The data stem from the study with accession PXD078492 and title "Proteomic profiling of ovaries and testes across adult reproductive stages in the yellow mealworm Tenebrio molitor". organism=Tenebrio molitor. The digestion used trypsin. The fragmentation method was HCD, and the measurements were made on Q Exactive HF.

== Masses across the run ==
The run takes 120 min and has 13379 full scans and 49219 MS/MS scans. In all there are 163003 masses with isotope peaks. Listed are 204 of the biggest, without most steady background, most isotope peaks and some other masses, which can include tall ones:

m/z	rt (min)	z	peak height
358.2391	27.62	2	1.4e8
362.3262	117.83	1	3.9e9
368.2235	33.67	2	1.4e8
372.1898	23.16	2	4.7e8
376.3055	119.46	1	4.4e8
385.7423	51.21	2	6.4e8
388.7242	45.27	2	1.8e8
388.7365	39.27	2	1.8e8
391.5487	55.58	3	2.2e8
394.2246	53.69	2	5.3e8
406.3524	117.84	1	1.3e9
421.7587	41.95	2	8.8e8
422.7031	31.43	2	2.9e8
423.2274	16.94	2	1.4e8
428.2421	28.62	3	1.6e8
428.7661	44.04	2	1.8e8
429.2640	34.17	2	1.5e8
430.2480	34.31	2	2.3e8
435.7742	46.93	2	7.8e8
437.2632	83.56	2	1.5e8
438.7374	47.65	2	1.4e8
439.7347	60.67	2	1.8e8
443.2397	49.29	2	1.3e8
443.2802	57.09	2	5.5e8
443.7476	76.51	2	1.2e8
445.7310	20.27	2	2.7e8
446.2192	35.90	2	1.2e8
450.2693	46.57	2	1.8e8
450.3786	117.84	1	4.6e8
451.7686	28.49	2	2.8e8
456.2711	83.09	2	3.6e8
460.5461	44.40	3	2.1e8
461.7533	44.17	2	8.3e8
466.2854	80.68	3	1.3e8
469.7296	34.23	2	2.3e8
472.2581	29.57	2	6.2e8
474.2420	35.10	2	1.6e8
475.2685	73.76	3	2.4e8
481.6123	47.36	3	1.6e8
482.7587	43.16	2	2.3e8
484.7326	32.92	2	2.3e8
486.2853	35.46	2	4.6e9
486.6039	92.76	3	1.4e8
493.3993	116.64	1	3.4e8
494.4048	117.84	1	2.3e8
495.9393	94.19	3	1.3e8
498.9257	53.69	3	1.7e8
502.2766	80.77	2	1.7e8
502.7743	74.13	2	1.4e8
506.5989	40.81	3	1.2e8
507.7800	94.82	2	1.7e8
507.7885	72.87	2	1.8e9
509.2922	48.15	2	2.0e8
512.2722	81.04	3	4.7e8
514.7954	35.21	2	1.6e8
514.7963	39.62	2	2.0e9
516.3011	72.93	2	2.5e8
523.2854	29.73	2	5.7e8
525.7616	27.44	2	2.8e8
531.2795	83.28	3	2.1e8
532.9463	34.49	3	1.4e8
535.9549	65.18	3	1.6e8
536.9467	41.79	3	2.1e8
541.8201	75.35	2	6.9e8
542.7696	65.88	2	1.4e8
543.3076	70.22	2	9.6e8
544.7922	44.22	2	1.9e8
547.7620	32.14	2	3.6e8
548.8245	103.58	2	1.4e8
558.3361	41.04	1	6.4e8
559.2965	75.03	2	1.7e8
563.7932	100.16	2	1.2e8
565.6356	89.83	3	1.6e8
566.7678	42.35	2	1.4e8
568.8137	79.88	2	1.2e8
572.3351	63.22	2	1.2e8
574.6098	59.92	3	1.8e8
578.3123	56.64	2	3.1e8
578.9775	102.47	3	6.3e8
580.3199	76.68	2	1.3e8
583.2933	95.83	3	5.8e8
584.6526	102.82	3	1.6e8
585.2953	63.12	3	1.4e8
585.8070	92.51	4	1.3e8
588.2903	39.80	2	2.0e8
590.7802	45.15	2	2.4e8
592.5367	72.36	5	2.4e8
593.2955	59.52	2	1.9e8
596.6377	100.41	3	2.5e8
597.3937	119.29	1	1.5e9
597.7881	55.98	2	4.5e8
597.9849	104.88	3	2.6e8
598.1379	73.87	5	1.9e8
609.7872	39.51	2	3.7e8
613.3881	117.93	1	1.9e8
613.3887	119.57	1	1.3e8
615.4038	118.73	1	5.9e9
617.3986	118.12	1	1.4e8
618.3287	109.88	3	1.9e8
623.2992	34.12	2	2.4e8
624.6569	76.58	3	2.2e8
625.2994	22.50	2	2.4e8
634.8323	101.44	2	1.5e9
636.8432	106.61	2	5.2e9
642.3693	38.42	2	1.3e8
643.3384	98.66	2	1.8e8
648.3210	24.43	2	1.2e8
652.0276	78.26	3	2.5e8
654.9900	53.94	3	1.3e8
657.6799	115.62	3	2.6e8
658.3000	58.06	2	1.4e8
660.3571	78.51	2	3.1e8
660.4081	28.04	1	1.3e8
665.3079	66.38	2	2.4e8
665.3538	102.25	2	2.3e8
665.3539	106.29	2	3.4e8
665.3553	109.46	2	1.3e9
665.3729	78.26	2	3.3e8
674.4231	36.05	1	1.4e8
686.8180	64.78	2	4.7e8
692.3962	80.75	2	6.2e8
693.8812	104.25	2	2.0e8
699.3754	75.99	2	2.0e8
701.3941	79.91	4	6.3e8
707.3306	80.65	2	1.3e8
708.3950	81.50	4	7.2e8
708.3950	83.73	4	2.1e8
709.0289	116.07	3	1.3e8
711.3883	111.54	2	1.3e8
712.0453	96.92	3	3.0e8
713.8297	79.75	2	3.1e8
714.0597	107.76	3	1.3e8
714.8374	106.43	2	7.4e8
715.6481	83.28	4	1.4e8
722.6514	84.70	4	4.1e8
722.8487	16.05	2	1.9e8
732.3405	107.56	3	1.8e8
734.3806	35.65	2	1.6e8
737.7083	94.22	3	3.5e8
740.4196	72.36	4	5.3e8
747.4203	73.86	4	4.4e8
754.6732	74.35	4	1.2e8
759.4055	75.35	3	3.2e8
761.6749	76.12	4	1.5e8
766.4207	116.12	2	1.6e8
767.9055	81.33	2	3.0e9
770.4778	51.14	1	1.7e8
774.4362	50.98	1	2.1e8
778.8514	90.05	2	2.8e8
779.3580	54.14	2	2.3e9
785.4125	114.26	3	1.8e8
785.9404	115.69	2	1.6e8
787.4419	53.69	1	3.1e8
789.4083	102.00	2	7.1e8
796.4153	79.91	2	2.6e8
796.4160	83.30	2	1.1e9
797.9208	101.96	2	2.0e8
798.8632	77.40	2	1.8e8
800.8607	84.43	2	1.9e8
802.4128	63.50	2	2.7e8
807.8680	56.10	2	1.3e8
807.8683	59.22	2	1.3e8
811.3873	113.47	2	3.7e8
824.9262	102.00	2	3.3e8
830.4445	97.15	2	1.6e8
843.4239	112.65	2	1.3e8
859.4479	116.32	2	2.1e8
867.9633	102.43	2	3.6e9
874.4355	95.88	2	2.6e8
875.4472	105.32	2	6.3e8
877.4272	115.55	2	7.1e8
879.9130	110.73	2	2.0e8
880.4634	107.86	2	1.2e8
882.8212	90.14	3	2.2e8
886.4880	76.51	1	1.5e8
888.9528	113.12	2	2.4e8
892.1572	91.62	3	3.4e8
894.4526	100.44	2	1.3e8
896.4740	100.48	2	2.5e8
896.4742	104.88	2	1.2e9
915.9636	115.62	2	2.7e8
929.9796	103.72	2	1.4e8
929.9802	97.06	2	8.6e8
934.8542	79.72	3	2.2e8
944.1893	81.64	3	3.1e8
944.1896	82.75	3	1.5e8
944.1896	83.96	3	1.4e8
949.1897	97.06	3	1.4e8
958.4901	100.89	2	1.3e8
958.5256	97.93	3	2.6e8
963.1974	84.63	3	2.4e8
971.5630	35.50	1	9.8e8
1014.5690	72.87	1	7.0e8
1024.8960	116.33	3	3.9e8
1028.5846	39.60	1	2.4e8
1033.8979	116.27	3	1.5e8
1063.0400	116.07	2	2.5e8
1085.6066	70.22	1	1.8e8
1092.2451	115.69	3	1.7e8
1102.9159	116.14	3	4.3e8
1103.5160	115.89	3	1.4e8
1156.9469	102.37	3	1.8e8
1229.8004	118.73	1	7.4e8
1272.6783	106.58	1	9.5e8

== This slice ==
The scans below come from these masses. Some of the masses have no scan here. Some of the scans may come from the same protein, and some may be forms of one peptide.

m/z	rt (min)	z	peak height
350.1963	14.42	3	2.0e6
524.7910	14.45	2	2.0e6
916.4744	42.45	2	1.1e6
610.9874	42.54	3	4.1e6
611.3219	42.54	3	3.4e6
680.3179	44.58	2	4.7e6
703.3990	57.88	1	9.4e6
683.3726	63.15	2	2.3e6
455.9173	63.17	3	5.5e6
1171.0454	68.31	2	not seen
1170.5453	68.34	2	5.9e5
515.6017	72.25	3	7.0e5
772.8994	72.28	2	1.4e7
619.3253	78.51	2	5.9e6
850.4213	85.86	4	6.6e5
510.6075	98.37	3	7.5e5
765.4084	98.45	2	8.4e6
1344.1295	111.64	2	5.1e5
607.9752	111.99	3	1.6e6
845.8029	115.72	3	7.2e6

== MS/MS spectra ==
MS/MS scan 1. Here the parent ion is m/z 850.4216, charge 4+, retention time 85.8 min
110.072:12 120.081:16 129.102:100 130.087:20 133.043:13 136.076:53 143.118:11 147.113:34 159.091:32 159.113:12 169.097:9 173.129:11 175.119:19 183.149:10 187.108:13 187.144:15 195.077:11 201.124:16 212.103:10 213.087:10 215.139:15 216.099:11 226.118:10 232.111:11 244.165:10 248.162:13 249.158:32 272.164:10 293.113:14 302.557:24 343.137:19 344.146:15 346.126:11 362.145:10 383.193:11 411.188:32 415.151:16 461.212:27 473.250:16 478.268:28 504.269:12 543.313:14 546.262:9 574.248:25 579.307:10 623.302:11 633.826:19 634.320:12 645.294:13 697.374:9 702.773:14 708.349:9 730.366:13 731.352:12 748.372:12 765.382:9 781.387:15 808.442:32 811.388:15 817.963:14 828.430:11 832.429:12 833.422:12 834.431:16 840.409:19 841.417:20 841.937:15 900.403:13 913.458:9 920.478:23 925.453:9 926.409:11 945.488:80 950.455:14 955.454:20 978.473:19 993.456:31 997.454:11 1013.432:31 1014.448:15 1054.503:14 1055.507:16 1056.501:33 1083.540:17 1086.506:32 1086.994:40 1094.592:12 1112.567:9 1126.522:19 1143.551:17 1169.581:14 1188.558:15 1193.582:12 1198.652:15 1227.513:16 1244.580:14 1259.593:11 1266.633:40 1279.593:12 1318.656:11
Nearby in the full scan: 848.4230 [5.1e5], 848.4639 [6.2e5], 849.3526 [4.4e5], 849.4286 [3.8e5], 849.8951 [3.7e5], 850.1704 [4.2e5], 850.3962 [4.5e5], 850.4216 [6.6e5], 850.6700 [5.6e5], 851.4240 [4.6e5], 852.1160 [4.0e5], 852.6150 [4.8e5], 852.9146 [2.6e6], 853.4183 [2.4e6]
Fragment ions:
Imm-H	110.072
y1-H2O	129.102
y1-NH3	130.087
Imm-C(cam)	133.043
y1	147.113
Imm-W	159.091
a2	159.113
b2-H2O	169.097
b2	187.108
b5^2+	272.164
internal DPPT	411.188
y8^2+	473.250
b5	543.313
b13-H2O^2+	697.374
y14-NH3^2+	840.409
b16-H2O^2+	841.937
y8	945.488
y17^2+	993.456
y18^2+	1086.506
b11-H2O	1094.592
y20^2+	1193.582
Match: SVKVEPNGTVTIWSSDQNKEHDPPTC[Carbamidomethyl]LVMK at M+2, 55%

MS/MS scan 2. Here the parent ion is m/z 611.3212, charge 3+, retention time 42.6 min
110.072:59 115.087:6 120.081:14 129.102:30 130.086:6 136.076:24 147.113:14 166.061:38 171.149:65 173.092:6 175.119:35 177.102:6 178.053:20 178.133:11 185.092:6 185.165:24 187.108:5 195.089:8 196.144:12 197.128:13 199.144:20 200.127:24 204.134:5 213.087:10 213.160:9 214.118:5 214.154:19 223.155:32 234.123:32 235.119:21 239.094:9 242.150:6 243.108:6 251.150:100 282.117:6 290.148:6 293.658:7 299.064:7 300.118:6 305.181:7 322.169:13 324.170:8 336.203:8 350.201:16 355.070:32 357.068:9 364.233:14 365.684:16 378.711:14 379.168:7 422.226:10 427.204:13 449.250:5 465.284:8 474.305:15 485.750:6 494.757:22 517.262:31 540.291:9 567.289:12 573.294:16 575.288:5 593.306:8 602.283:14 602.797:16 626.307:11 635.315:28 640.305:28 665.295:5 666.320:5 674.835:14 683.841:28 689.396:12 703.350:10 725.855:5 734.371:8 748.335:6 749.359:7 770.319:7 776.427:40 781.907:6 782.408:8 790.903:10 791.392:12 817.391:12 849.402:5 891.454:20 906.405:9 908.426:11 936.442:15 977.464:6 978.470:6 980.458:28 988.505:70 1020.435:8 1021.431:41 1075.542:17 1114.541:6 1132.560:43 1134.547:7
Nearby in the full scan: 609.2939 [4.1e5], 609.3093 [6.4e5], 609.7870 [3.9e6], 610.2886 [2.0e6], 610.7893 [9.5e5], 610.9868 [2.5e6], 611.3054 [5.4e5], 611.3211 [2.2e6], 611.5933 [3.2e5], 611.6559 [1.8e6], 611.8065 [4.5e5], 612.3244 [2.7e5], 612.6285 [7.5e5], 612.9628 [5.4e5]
Fragment ions:
Imm-H	110.072
y1	175.119
internal SP	185.092
internal VI-CO	185.165
internal SV	187.108
internal HG	195.089
internal PD	213.087
internal VI	213.160
a2	223.155
internal PH	235.119
b2	251.150
internal HGS	282.117
internal SPD	300.118
b6^2+	350.201
b3	364.233
b7^2+	378.711
b8^2+	422.226
internal HITP	449.250
b4	465.284
y4	474.305
y9-H2O^2+	485.750
y9^2+	494.757
y16^3+	573.294
y12-H2O^2+	626.307
y12^2+	635.315
y13-H2O^2+	674.835
y13^2+	683.841
y6	689.396
y14-NH3^2+	725.855
y14^2+	734.371
y7	776.427
y15-H2O^2+	781.907
y15-H2O^2+ iso1	782.408
y15^2+	790.903
y8	891.454
y9	988.505
y10	1075.542
y11-H2O	1114.541
y11	1132.560
Match: LHITPHGSPDSSQSVIR at M+1, 99%

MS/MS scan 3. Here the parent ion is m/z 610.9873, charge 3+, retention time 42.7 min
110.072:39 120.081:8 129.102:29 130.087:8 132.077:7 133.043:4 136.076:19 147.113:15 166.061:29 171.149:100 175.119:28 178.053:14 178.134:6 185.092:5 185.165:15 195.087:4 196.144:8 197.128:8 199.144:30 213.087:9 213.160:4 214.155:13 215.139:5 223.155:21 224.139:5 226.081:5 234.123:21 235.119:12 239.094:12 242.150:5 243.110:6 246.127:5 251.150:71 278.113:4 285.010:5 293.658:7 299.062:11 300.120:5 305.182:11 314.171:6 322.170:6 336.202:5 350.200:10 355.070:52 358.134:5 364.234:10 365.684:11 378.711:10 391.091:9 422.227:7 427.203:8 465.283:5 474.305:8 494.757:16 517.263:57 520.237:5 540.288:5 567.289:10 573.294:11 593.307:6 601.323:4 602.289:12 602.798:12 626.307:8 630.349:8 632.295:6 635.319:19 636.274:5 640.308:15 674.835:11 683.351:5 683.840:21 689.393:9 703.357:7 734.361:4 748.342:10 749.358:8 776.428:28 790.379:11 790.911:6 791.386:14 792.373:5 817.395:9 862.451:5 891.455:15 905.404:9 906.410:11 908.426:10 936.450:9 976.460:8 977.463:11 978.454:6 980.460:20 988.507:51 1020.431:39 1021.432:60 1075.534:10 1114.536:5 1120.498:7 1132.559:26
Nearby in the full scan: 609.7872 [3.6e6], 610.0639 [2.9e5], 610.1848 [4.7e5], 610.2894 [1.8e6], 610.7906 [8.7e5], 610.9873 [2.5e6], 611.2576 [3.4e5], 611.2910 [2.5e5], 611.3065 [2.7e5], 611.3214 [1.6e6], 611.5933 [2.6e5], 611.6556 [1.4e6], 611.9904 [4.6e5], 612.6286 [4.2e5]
Fragment ions:
Imm-H	110.072
y1	175.119
a2	223.155
b4-H2O^2+	224.139
b2	251.150
internal SPD	300.120
b6^2+	350.200
b3	364.234
b7^2+	378.711
b8^2+	422.227
b4	465.283
y4	474.305
y9^2+	494.757
y16^3+	573.294
y12-H2O^2+	626.307
y12^2+	635.319
y13-H2O^2+	674.835
y13^2+	683.840
y6	689.393
y14^2+	734.361
y7	776.428
y15^2+	790.911
y8	891.455
y9	988.507
y10	1075.534
y11	1132.559
Match: LHITPHGSPDSSQSVIR, 99%
Further peaks fit a co-eluting peptide: VVDDC[Carbamidomethyl]LPDSAK (2+, m/z 609.79): y1 147.113, b2 199.144, y3 305.182, b3 314.171, y5 517.263, y6 630.349, y7 790.379, y8 905.404, y9 1020.431

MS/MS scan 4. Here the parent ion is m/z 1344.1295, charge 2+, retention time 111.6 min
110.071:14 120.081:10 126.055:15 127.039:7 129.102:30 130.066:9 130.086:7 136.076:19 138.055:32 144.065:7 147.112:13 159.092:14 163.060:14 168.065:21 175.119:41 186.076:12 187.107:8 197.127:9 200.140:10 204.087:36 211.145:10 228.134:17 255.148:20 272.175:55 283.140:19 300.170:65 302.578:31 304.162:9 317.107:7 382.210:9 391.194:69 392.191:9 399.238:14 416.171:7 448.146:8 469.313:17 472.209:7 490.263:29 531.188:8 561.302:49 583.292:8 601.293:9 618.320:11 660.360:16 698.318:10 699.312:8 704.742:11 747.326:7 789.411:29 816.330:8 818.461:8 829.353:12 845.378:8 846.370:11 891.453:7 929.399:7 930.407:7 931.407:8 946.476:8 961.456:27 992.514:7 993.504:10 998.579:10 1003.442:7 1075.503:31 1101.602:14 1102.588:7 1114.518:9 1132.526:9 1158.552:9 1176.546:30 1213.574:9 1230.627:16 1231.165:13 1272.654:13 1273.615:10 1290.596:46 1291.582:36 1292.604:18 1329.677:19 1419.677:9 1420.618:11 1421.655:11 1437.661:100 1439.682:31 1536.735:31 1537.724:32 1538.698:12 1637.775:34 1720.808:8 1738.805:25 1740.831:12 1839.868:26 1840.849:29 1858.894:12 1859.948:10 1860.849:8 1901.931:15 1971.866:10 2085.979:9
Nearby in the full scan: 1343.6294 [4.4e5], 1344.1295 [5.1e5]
Fragment ions:
Imm-F	120.081
Imm-W	159.092
y1	175.119
internal VS	187.107
a2	272.175
b2	300.170
y2	304.162
internal SDN	317.107
y3	391.194
b3	399.238
internal SDNM	448.146
y4	490.263
y5	561.302
b5-H2O	583.292
b5	601.293
y6	660.360
b6-NH3	698.318
y7	789.411
b7-NH3	829.353
b7	846.370
b8-NH3	930.407
b8-NH3 iso1	931.407
y9	961.456
y10	1075.503
y11-H2O	1158.552
y11	1176.546
y12	1290.596
y13-NH3	1420.618
y13	1437.661
y14	1536.735
y15	1637.775
y16-H2O	1720.808
y16	1738.805
y17	1839.868
Match: WLVSDNMTTTVFNTNGDEVAVSER at M+2, 99%

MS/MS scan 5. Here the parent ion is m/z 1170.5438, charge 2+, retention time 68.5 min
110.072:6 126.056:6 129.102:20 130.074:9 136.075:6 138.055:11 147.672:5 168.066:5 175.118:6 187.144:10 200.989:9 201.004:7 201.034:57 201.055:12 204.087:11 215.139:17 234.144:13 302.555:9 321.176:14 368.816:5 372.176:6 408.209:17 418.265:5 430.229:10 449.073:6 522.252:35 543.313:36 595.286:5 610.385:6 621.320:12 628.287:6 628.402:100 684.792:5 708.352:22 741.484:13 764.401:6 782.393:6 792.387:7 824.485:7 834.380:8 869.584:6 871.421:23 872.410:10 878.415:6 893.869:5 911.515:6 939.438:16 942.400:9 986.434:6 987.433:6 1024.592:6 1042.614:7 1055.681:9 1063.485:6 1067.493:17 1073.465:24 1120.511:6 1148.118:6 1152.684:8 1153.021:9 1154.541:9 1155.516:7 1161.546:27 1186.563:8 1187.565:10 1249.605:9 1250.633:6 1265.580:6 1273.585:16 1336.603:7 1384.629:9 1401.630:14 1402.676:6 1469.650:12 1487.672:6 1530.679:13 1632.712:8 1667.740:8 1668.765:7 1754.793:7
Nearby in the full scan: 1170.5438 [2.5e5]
Fragment ions:
Imm-H	110.072
y1-H2O	129.102
Imm-Y	136.075
a2	187.144
b2	215.139
y2	234.144
y3	321.176
internal LEE	372.176
y4	408.209
y5	522.252
y6	621.320
y12-H2O^2+	628.287
y7	708.352
b7-H2O	792.387
y15^2+	834.380
y8	871.421
b8	939.438
y17^2+	942.400
y9	986.434
y9 iso1	987.433
y19^2+	1063.485
b9	1067.493
y10	1073.465
b10	1154.541
precursor-H2O^2+	1161.546
y11	1186.563
y11 iso1	1187.565
b11-H2O	1249.605
y12	1273.585
y13-NH3	1384.629
y13	1401.630
b13	1469.650
y14	1530.679
b14	1632.712
y15	1667.740
y16	1754.793
Match: TLLEESHEQSLSDYSVNSSSK, 99%

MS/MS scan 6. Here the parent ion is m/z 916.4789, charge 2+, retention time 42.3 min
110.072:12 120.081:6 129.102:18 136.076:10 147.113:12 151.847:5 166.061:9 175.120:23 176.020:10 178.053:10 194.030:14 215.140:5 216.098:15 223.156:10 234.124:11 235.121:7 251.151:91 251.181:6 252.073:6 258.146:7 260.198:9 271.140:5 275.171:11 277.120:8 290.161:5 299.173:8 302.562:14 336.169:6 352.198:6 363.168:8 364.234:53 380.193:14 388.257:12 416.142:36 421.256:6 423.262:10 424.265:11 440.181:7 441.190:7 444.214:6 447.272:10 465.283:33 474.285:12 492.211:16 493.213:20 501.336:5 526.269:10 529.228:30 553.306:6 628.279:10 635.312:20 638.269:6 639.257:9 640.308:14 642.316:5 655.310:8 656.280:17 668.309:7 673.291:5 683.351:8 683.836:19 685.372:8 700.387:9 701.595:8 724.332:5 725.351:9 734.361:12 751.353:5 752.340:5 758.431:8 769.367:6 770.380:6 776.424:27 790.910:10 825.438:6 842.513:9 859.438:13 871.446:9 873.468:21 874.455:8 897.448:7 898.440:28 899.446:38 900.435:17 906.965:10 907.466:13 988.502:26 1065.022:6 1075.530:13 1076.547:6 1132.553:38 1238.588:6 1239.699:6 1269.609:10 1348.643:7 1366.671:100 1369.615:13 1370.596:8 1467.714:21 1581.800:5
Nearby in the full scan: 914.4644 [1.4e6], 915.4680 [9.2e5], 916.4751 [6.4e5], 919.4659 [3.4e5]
Fragment ions:
Imm-H	110.072
y1	175.120
internal IT	215.140
internal SQ	216.098
a2	223.156
internal PH	235.121
b2	251.151
internal TPH	336.169
internal HIT	352.198
b3	364.234
b4-H2O	447.272
b4	465.283
y12^2+	635.312
y13^2+	683.836
y14-H2O^2+	725.351
y14^2+	734.361
y7	776.424
y15^2+	790.910
b8-H2O	825.438
y16^2+	859.438
precursor-H2O^2+	906.965
precursor-NH3^2+	907.466
y9	988.502
y10	1075.530
y11	1132.553
y12	1269.609
y13-H2O	1348.643
y13	1366.671
y14	1467.714
Match: LHITPHGSPDSSQSVIR at M+1, 99%

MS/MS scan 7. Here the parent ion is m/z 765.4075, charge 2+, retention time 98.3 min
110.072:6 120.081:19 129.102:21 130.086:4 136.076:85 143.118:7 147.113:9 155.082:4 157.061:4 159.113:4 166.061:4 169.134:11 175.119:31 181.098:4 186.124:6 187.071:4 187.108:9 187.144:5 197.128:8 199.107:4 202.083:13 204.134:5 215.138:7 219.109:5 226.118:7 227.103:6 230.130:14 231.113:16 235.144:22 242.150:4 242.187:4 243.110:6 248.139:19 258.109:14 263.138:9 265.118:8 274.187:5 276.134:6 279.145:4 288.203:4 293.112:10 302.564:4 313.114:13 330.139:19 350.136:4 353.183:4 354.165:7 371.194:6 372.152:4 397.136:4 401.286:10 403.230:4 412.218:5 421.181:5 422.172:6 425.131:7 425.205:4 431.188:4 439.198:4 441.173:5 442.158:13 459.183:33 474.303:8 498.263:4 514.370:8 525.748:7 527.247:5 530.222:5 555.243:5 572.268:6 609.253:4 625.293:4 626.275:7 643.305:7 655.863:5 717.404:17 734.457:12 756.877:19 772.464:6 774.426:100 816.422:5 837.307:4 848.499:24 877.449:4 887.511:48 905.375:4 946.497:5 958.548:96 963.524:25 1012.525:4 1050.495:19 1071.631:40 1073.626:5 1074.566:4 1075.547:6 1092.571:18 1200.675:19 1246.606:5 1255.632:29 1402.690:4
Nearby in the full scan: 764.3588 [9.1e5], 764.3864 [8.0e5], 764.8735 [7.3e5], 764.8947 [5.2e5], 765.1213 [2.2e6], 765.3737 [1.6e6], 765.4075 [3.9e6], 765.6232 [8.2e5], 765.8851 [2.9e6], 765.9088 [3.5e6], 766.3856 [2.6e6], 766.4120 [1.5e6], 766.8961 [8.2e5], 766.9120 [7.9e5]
Fragment ions:
y1	175.119
b2	202.083
internal AIG	242.150
internal NQ	243.110
internal QE	258.109
y2	274.187
b3-NH3	313.114
b3	330.139
internal QEI-H2O	353.183
internal QEI	371.194
internal NQE	372.152
a4	431.188
b4-H2O	441.173
b4-NH3	442.158
b4	459.183
y4	474.303
b5-NH3	555.243
b5	572.268
b6-H2O	625.293
b6-NH3	626.275
b6	643.305
y12-H2O^2+	655.863
y6	717.404
y7	774.426
y8	887.511
y9	958.548
y10	1071.631
y11	1200.675
Match: SNQEIAIGGWTVVR, 99%

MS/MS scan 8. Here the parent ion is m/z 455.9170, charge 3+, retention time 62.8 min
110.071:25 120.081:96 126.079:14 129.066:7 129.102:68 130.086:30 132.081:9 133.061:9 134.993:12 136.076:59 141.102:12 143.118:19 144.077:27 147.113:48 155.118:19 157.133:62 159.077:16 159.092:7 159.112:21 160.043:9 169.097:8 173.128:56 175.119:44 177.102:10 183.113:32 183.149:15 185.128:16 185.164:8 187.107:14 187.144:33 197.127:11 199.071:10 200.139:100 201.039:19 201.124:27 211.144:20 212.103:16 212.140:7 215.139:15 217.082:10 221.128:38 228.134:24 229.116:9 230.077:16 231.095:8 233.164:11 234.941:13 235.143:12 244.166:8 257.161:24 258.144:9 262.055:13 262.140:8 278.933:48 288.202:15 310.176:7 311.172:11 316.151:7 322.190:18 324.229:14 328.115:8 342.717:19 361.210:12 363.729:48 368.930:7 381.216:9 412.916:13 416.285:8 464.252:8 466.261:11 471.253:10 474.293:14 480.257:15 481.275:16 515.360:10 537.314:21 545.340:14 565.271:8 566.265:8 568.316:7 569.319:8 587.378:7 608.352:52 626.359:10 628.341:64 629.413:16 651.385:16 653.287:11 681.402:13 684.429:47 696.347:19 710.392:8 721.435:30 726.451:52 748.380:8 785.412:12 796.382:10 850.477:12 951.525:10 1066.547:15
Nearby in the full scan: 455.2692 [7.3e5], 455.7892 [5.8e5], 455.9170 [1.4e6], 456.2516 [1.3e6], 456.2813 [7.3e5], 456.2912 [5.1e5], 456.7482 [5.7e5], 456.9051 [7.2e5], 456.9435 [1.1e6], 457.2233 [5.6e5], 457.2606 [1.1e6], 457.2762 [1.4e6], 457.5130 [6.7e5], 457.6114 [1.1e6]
Fragment ions:
y1-H2O	129.102
y1-NH3	130.086
Imm-Y	136.076
y1	147.113
a2	159.112
b2-H2O	169.097
b2	187.107
y4	537.314
y5	608.352
y6	721.435
y7	850.477
y8	951.525
y9	1066.547
Match: VSLDTEIAAYRK, 98%

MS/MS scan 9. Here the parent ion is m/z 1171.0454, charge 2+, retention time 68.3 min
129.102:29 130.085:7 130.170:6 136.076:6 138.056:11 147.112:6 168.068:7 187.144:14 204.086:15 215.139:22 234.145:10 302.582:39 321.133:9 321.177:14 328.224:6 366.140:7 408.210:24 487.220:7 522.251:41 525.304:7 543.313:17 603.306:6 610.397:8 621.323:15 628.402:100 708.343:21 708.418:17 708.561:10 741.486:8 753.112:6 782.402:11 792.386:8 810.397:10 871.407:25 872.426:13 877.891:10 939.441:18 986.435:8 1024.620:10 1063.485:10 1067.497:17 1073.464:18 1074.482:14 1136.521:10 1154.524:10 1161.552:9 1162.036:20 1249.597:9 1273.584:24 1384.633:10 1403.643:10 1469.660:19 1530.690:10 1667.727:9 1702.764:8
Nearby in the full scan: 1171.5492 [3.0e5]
Fragment ions:
y1-H2O	129.102
y1-NH3	130.085
Imm-Y	136.076
y1	147.112
a2	187.144
b2	215.139
y2	234.145
y3	321.177
b3	328.224
y4	408.210
y5	522.251
y6-H2O	603.306
y6	621.323
y7	708.343
a7	782.402
b7-H2O	792.386
b7	810.397
y8	871.407
y16^2+	877.891
b8	939.441
y9	986.435
y19^2+	1063.485
b9	1067.497
y10	1073.464
b10-H2O	1136.521
b10	1154.524
precursor-H2O^2+	1161.552
precursor-NH3^2+	1162.036
b11-H2O	1249.597
y12	1273.584
y13-NH3	1384.633
b13	1469.660
y14	1530.690
y15	1667.727
b15-NH3	1702.764
Match: TLLEESHEQSLSDYSVNSSSK at M+1, 99%

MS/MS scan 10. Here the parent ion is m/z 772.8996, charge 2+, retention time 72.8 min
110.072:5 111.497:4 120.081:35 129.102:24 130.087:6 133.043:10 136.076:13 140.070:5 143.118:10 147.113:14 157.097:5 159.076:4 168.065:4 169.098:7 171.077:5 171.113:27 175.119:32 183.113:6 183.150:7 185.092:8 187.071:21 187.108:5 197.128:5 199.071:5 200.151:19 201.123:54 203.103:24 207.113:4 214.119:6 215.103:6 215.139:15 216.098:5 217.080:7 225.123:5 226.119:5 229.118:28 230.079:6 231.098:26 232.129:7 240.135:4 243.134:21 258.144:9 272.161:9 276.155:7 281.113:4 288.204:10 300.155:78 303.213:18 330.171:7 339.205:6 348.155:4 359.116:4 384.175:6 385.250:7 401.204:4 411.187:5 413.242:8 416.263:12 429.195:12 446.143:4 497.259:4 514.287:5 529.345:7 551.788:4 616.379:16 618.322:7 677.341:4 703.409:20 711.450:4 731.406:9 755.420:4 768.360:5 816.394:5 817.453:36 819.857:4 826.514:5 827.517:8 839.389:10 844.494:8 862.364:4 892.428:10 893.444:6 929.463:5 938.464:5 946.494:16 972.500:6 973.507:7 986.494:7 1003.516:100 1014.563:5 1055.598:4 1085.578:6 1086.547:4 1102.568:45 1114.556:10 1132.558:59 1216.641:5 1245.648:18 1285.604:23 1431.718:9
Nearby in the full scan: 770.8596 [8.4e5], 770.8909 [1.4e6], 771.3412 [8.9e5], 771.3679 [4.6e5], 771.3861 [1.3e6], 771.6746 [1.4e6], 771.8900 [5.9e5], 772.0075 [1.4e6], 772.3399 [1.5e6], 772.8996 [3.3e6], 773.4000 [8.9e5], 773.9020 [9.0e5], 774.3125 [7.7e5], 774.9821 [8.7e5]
Fragment ions:
a2	143.118
b2	171.113
y1	175.119
a3	272.161
y2	288.204
b3	300.155
b4	413.242
y3	416.263
internal GELE	429.195
y4	529.345
y5	616.379
y6	703.409
y7	817.453
y8-NH3	929.463
y8	946.494
y9-NH3	986.494
y9	1003.516
y10-H2O	1114.556
y10	1132.558
y11	1245.648
y13	1431.718
Match: IGELEGENSSLQIR, 99%

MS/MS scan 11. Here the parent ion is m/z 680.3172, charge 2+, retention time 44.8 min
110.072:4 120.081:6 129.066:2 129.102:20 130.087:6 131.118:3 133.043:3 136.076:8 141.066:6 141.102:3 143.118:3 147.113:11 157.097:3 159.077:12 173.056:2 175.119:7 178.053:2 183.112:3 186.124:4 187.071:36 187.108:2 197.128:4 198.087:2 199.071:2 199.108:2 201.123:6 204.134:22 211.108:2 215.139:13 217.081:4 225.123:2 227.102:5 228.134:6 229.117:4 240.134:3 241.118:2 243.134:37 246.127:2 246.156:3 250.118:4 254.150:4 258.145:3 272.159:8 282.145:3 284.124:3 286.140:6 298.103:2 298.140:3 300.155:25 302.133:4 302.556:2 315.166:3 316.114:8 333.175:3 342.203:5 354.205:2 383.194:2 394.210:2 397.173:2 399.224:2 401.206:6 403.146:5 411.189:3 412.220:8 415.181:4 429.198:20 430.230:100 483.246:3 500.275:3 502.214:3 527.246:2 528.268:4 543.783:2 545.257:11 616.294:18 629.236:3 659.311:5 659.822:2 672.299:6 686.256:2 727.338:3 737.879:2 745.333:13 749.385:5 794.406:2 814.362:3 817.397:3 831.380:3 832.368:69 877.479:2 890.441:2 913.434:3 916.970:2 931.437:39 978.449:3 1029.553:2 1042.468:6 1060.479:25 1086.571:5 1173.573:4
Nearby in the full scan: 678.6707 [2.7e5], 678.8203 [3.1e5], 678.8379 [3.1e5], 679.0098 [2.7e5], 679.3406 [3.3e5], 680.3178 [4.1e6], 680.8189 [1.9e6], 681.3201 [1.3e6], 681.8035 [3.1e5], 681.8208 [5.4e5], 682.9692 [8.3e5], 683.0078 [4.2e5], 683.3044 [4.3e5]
Fragment ions:
y1-H2O	129.102
y1-NH3	130.087
y1	147.113
a2	159.077
y2-H2O	186.124
b2	187.071
y2-NH3	187.108
internal SE-H2O	199.071
internal PE-CO	199.108
internal EV-CO	201.123
y2	204.134
internal EV-H2O	211.108
internal EI-CO	215.139
internal SE	217.081
internal EI-H2O	225.123
internal PE	227.102
internal EV	229.117
internal EI	243.134
a3	272.159
b3-H2O	282.145
internal ADP	284.124
internal EAD-H2O	298.103
b3	300.155
y3-H2O	315.166
internal EAD	316.114
y3	333.175
internal IEV	342.203
a4	401.206
internal SEAD	403.146
b4-H2O	411.189
y4-H2O	412.220
b4	429.198
y4	430.230
a5	500.275
y5-H2O	527.246
b5	528.268
y5	545.257
y6	616.294
y7	745.333
y8-H2O	814.362
y8	832.368
y9-H2O	913.434
y9	931.437
y10-H2O	1042.468
y10	1060.479
y11	1173.573
Match: GEIEVSEADPEGK, 99%

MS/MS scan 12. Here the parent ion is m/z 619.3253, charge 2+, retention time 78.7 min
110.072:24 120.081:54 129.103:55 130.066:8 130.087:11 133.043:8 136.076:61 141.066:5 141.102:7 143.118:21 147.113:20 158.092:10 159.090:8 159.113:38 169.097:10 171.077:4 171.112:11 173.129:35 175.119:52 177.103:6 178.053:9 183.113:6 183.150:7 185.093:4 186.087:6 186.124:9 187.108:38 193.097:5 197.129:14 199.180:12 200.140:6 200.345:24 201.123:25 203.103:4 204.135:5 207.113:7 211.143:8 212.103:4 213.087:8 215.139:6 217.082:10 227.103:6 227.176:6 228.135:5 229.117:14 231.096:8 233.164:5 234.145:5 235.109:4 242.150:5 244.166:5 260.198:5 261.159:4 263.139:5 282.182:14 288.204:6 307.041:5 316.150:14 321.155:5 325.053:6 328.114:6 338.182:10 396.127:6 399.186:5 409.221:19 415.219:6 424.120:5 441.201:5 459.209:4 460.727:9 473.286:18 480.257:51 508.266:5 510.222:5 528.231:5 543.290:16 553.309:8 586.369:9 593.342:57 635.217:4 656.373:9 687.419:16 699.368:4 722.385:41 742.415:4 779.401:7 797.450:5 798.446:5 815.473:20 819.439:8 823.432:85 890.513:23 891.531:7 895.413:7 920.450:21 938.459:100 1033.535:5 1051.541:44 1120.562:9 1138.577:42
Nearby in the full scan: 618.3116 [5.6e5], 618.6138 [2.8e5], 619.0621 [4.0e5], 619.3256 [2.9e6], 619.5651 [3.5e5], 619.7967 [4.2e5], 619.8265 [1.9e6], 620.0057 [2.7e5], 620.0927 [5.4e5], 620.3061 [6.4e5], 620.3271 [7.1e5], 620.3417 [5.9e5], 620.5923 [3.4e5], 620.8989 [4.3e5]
Against scan 8, this peptide measures about 128.09 Da lighter. Shared peaks include scan 8's b2. Shifted by that mass: scan 8's y4 to 409.221 (y3 here), y5 to 480.257 (y4 here), y6 to 593.342 (y5 here), y7 to 722.385 (y6 here), y8 to 823.432 (y7 here).
Fragment ions:
Imm-Y	136.076
y1-NH3	158.092
a2	159.113
b2-H2O	169.097
internal SL-CO	173.129
y1	175.119
internal SL-H2O	183.113
b2	187.108
internal SL	201.123
internal TE-CO	203.103
internal AY-CO	207.113
internal TE-H2O	213.087
internal DT	217.082
internal LD	229.117
internal TE	231.096
internal AY	235.109
b3-H2O	282.182
internal SLD	316.150
y2-NH3	321.155
y2	338.182
y3	409.221
b4	415.219
internal LDTE	459.209
y8-H2O^2+	460.727
y4	480.257
y5	593.342
y6	722.385
y7	823.432
y8-H2O	920.450
y8	938.459
y9-H2O	1033.535
y9	1051.541
y10-H2O	1120.562
y10	1138.577
Match: VSLDTEIAAYR, 99%

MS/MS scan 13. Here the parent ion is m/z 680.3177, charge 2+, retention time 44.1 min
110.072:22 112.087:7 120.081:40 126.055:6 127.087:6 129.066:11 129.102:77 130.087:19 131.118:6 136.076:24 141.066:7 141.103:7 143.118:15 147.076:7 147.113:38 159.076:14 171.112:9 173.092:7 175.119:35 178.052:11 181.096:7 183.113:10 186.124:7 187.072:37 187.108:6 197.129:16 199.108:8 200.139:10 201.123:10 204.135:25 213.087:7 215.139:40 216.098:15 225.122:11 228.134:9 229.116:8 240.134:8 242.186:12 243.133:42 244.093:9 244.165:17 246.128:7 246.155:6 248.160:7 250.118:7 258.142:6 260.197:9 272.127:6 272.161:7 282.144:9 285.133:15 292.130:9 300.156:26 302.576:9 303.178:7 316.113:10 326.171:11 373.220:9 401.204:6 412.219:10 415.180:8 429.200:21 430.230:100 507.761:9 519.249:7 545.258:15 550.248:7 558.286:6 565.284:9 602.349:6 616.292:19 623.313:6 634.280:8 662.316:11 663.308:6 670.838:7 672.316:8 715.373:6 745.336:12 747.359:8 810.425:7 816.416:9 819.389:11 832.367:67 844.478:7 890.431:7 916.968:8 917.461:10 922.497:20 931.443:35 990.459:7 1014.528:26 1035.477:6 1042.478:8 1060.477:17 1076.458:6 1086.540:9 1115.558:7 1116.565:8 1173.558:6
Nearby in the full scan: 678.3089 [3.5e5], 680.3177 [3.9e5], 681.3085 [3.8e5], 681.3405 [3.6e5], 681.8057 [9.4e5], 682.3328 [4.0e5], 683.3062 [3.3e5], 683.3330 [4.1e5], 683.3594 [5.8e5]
Same precursor as scan 11. The peaks in common include scan 11's y4, y5, y6, y7, y8, y9, y10 and y11.
Fragment ions:
y1-H2O	129.102
y1-NH3	130.087
y1	147.113
a2	159.076
y2-H2O	186.124
b2	187.072
y2-NH3	187.108
y2	204.135
a3	272.161
b3-H2O	282.144
b3	300.156
internal EAD	316.113
a4	401.204
y4-H2O	412.219
b4	429.200
y4	430.230
y5	545.258
y6	616.292
y7	745.336
y8	832.367
y9	931.443
y10-H2O	1042.478
y10	1060.477
y11	1173.558
Match: GEIEVSEADPEGK, 99%

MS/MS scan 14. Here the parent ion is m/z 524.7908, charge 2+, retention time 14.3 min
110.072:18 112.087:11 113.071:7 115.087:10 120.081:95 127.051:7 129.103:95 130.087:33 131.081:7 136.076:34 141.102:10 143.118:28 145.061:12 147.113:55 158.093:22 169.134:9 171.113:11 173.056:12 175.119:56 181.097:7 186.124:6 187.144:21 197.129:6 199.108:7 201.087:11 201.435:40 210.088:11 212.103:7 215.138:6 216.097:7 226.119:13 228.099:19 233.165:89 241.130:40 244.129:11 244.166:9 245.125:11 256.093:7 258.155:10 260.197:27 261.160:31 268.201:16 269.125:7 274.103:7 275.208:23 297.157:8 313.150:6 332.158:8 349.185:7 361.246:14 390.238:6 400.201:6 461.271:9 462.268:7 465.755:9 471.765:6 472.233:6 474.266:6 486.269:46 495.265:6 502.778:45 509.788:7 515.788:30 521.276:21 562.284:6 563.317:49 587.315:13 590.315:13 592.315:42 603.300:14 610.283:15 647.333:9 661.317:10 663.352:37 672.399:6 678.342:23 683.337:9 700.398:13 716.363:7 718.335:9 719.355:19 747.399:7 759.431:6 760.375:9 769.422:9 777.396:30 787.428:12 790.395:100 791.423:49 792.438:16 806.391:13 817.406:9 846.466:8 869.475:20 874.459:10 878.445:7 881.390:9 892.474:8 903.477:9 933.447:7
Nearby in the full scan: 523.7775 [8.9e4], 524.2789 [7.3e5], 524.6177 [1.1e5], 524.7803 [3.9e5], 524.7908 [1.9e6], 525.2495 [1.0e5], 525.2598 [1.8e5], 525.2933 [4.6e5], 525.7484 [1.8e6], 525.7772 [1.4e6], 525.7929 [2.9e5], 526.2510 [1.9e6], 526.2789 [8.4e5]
Fragment ions:
Imm-R-NH3	112.087
y1-NH3	158.093
y1	175.119
b2-NH3	241.130
y2-NH3	245.125
b2	258.155
y3-NH3	332.158
y3	349.185
y4	462.268
y8-NH3^2+	465.755
y8^2+	474.266
b4	486.269
precursor-H2O^2+	515.788
y5	563.317
b5	587.315
y6-NH3	661.317
a6	672.399
y6	678.342
b6	700.398
a7	759.431
b7-H2O	769.422
b7	787.428
y7	791.423
a8	846.466
b8	874.459
Match: TRIDTLSSR, 99%
Further peaks fit a co-eluting peptide: FLAEEADKK (2+, m/z 525.78): y1 147.113, b2 261.160, y2 275.208, y3 390.238, y4 461.271, y5 590.315, y6 719.355, y7 790.395, y8 903.477

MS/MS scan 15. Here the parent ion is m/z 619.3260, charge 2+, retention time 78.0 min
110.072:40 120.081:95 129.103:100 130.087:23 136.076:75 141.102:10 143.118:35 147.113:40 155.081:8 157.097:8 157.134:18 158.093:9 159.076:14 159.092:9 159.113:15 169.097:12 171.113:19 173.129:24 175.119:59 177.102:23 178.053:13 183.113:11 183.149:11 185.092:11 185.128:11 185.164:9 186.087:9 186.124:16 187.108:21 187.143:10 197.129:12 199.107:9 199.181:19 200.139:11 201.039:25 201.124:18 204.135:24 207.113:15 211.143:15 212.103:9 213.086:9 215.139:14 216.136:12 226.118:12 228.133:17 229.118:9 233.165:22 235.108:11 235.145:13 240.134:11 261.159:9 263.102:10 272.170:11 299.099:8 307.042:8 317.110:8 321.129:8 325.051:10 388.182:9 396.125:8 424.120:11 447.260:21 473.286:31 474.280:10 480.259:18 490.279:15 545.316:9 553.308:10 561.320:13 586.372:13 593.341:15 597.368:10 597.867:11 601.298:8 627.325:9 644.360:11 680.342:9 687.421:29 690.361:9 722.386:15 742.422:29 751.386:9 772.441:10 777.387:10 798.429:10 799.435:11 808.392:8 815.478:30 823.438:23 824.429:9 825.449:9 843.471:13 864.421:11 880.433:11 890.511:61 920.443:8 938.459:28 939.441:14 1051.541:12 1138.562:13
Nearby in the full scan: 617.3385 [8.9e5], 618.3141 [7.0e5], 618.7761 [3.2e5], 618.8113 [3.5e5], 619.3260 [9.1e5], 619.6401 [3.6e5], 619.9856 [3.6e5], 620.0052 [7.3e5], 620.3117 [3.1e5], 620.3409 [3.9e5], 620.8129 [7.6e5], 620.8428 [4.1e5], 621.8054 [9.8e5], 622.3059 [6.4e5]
Same precursor as scan 12. Recurring here: scan 12's y1, y4, y5, y6, y7, y8, y9 and y10.
Fragment ions:
Imm-Y	136.076
y1-NH3	158.093
a2	159.113
b2-H2O	169.097
y1	175.119
b2	187.108
y4	480.259
y5	593.341
y6	722.386
y7	823.438
y8-H2O	920.443
y8	938.459
y9	1051.541
y10	1138.562
Match: VSLDTEIAAYR, 99%

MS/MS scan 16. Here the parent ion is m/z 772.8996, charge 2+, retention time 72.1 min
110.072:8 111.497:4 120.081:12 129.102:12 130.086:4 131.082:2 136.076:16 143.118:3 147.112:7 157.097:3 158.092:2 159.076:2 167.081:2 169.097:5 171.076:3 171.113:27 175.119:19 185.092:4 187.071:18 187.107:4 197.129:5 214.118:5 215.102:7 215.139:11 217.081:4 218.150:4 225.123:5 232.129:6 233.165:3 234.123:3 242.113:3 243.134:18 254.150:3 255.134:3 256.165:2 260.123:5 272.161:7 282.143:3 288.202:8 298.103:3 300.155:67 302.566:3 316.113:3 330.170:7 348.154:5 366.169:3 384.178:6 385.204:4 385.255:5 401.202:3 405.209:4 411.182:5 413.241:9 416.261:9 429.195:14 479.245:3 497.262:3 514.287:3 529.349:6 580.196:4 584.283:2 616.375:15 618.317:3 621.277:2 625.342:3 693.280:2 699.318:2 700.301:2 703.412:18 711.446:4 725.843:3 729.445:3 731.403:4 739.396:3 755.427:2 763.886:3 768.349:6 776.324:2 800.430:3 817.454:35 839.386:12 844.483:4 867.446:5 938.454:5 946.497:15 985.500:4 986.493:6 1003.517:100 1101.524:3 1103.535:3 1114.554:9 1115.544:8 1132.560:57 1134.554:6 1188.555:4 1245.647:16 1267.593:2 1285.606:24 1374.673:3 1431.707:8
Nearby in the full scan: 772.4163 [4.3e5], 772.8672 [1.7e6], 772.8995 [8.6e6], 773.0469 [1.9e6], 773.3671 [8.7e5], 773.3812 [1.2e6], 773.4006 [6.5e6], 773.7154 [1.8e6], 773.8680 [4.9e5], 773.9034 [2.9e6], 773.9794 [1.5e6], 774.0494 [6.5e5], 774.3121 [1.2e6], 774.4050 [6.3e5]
The same precursor as scan 10. Recurring here: scan 10's y5, y6, y7, y8, y9, y10, y11 and y13.
Fragment ions:
a2	143.118
y1-NH3	158.092
internal GE-CO	159.076
b2	171.113
y1	175.119
internal GE	187.071
internal EL-CO	215.139
internal EL-H2O	225.123
internal EL	243.134
a3	272.161
b3-H2O	282.143
y2	288.202
internal EGE-H2O	298.103
b3	300.155
internal EGE	316.113
b4	413.241
y3	416.261
internal GELE	429.195
y4	529.349
y5	616.375
y6	703.412
y7-NH3	800.430
y7	817.454
y8	946.497
y9-H2O	985.500
y9-NH3	986.493
y9	1003.517
y10-H2O	1114.554
y10-NH3	1115.544
y10	1132.560
y11	1245.647
y13	1431.707
Match: IGELEGENSSLQIR, 99%

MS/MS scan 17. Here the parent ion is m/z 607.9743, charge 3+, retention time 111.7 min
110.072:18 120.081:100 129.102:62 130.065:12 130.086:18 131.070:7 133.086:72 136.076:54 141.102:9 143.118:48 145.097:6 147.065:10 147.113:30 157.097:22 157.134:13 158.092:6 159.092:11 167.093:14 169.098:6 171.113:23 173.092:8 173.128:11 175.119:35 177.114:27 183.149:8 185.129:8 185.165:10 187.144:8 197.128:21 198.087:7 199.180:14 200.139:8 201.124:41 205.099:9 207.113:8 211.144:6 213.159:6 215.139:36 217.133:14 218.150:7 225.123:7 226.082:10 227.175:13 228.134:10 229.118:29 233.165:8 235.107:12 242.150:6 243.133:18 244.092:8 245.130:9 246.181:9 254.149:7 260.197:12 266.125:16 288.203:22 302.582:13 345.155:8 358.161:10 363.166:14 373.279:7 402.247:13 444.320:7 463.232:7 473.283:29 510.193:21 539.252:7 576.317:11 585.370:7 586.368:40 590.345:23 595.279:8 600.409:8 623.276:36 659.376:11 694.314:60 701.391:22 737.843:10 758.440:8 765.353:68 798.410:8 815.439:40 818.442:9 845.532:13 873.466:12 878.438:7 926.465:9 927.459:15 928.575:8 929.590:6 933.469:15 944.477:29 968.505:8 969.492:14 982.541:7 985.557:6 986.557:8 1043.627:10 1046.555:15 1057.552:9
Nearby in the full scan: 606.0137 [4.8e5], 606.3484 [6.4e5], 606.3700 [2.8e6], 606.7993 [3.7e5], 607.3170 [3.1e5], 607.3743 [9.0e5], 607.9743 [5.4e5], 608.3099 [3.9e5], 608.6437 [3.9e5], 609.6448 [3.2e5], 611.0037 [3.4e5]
Fragment ions:
Imm-H	110.072
y1-NH3	158.092
a1	167.093
y1	175.119
b3^2+	198.087
b2	266.125
y2	288.203
internal EDL	358.161
y3	402.247
y4	473.283
b4	510.193
y5	586.368
a5	595.279
b5	623.276
b6	694.314
y6	701.391
b7	765.353
y7-NH3	798.410
y7	815.439
b8	878.438
y8-H2O	926.465
y8-NH3	927.459
y8	944.477
y9	1057.552
Match: [Carbamidomethyl]-HAEDLAALENDLANLR, 40%; alternatively H[Carbamidomethyl]AEDLAALENDLANLR, 30%
Too few site-determining ions to place the modification firmly.

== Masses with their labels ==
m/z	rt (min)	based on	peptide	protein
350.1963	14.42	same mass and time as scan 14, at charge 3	TRIDTLSSR	alcohol-forming fatty acyl-CoA reductase (NADPH) (A0A8J6HE78)
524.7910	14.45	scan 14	TRIDTLSSR	alcohol-forming fatty acyl-CoA reductase (NADPH) (A0A8J6HE78)
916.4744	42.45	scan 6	LHITPHGSPDSSQSVIR at M+1	alcohol-forming fatty acyl-CoA reductase (NADPH) (A0A8J6HE78)
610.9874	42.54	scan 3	LHITPHGSPDSSQSVIR	alcohol-forming fatty acyl-CoA reductase (NADPH) (A0A8J6HE78)
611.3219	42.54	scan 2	LHITPHGSPDSSQSVIR at M+1	alcohol-forming fatty acyl-CoA reductase (NADPH) (A0A8J6HE78)
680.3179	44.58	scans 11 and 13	GEIEVSEADPEGK	alcohol-forming fatty acyl-CoA reductase (NADPH) (A0A8J6HE78)
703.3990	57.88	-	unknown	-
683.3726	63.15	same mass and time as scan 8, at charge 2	VSLDTEIAAYRK	alcohol-forming fatty acyl-CoA reductase (NADPH) (A0A8J6HE78)
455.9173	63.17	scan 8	VSLDTEIAAYRK	alcohol-forming fatty acyl-CoA reductase (NADPH) (A0A8J6HE78)
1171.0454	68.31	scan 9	TLLEESHEQSLSDYSVNSSSK at M+1	alcohol-forming fatty acyl-CoA reductase (NADPH) (A0A8J6HE78)
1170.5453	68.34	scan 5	TLLEESHEQSLSDYSVNSSSK	alcohol-forming fatty acyl-CoA reductase (NADPH) (A0A8J6HE78)
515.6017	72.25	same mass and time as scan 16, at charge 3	IGELEGENSSLQIR	alcohol-forming fatty acyl-CoA reductase (NADPH) (A0A8J6HE78)
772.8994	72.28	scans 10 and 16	IGELEGENSSLQIR	alcohol-forming fatty acyl-CoA reductase (NADPH) (A0A8J6HE78)
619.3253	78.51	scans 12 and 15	VSLDTEIAAYR	alcohol-forming fatty acyl-CoA reductase (NADPH) (A0A8J6HE78)
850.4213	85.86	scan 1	SVKVEPNGTVTIWSSDQNKEHDPPTC[Carbamidomethyl]LVMK at M+2 (uncertain)	alcohol-forming fatty acyl-CoA reductase (NADPH) (A0A8J6HE78), if the peptide is right
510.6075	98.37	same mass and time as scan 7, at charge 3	SNQEIAIGGWTVVR	alcohol-forming fatty acyl-CoA reductase (NADPH) (A0A8J6HE78)
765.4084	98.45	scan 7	SNQEIAIGGWTVVR	alcohol-forming fatty acyl-CoA reductase (NADPH) (A0A8J6HE78)
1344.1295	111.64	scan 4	WLVSDNMTTTVFNTNGDEVAVSER at M+2	alcohol-forming fatty acyl-CoA reductase (NADPH) (A0A8J6HE78)
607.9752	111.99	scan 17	[Carbamidomethyl]-HAEDLAALENDLANLR (only a guess)	alcohol-forming fatty acyl-CoA reductase (NADPH) (A0A8J6HE78), if the peptide is right
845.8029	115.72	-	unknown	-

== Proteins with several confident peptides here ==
- Scans 2, 3, 4, 5, 6, 7, 8, 9, 10, 11, 12, 13, 14, 15 and 16: 9 peptides of alcohol-forming fatty acyl-CoA reductase (NADPH) (GEV33_009973, A0A8J6HE78). These scans cover residues 684-706, 754-765, 774-790, 808-841, 849-862 and 909-932 of its 1043 residues. Scans 1 and 17 may belong here too.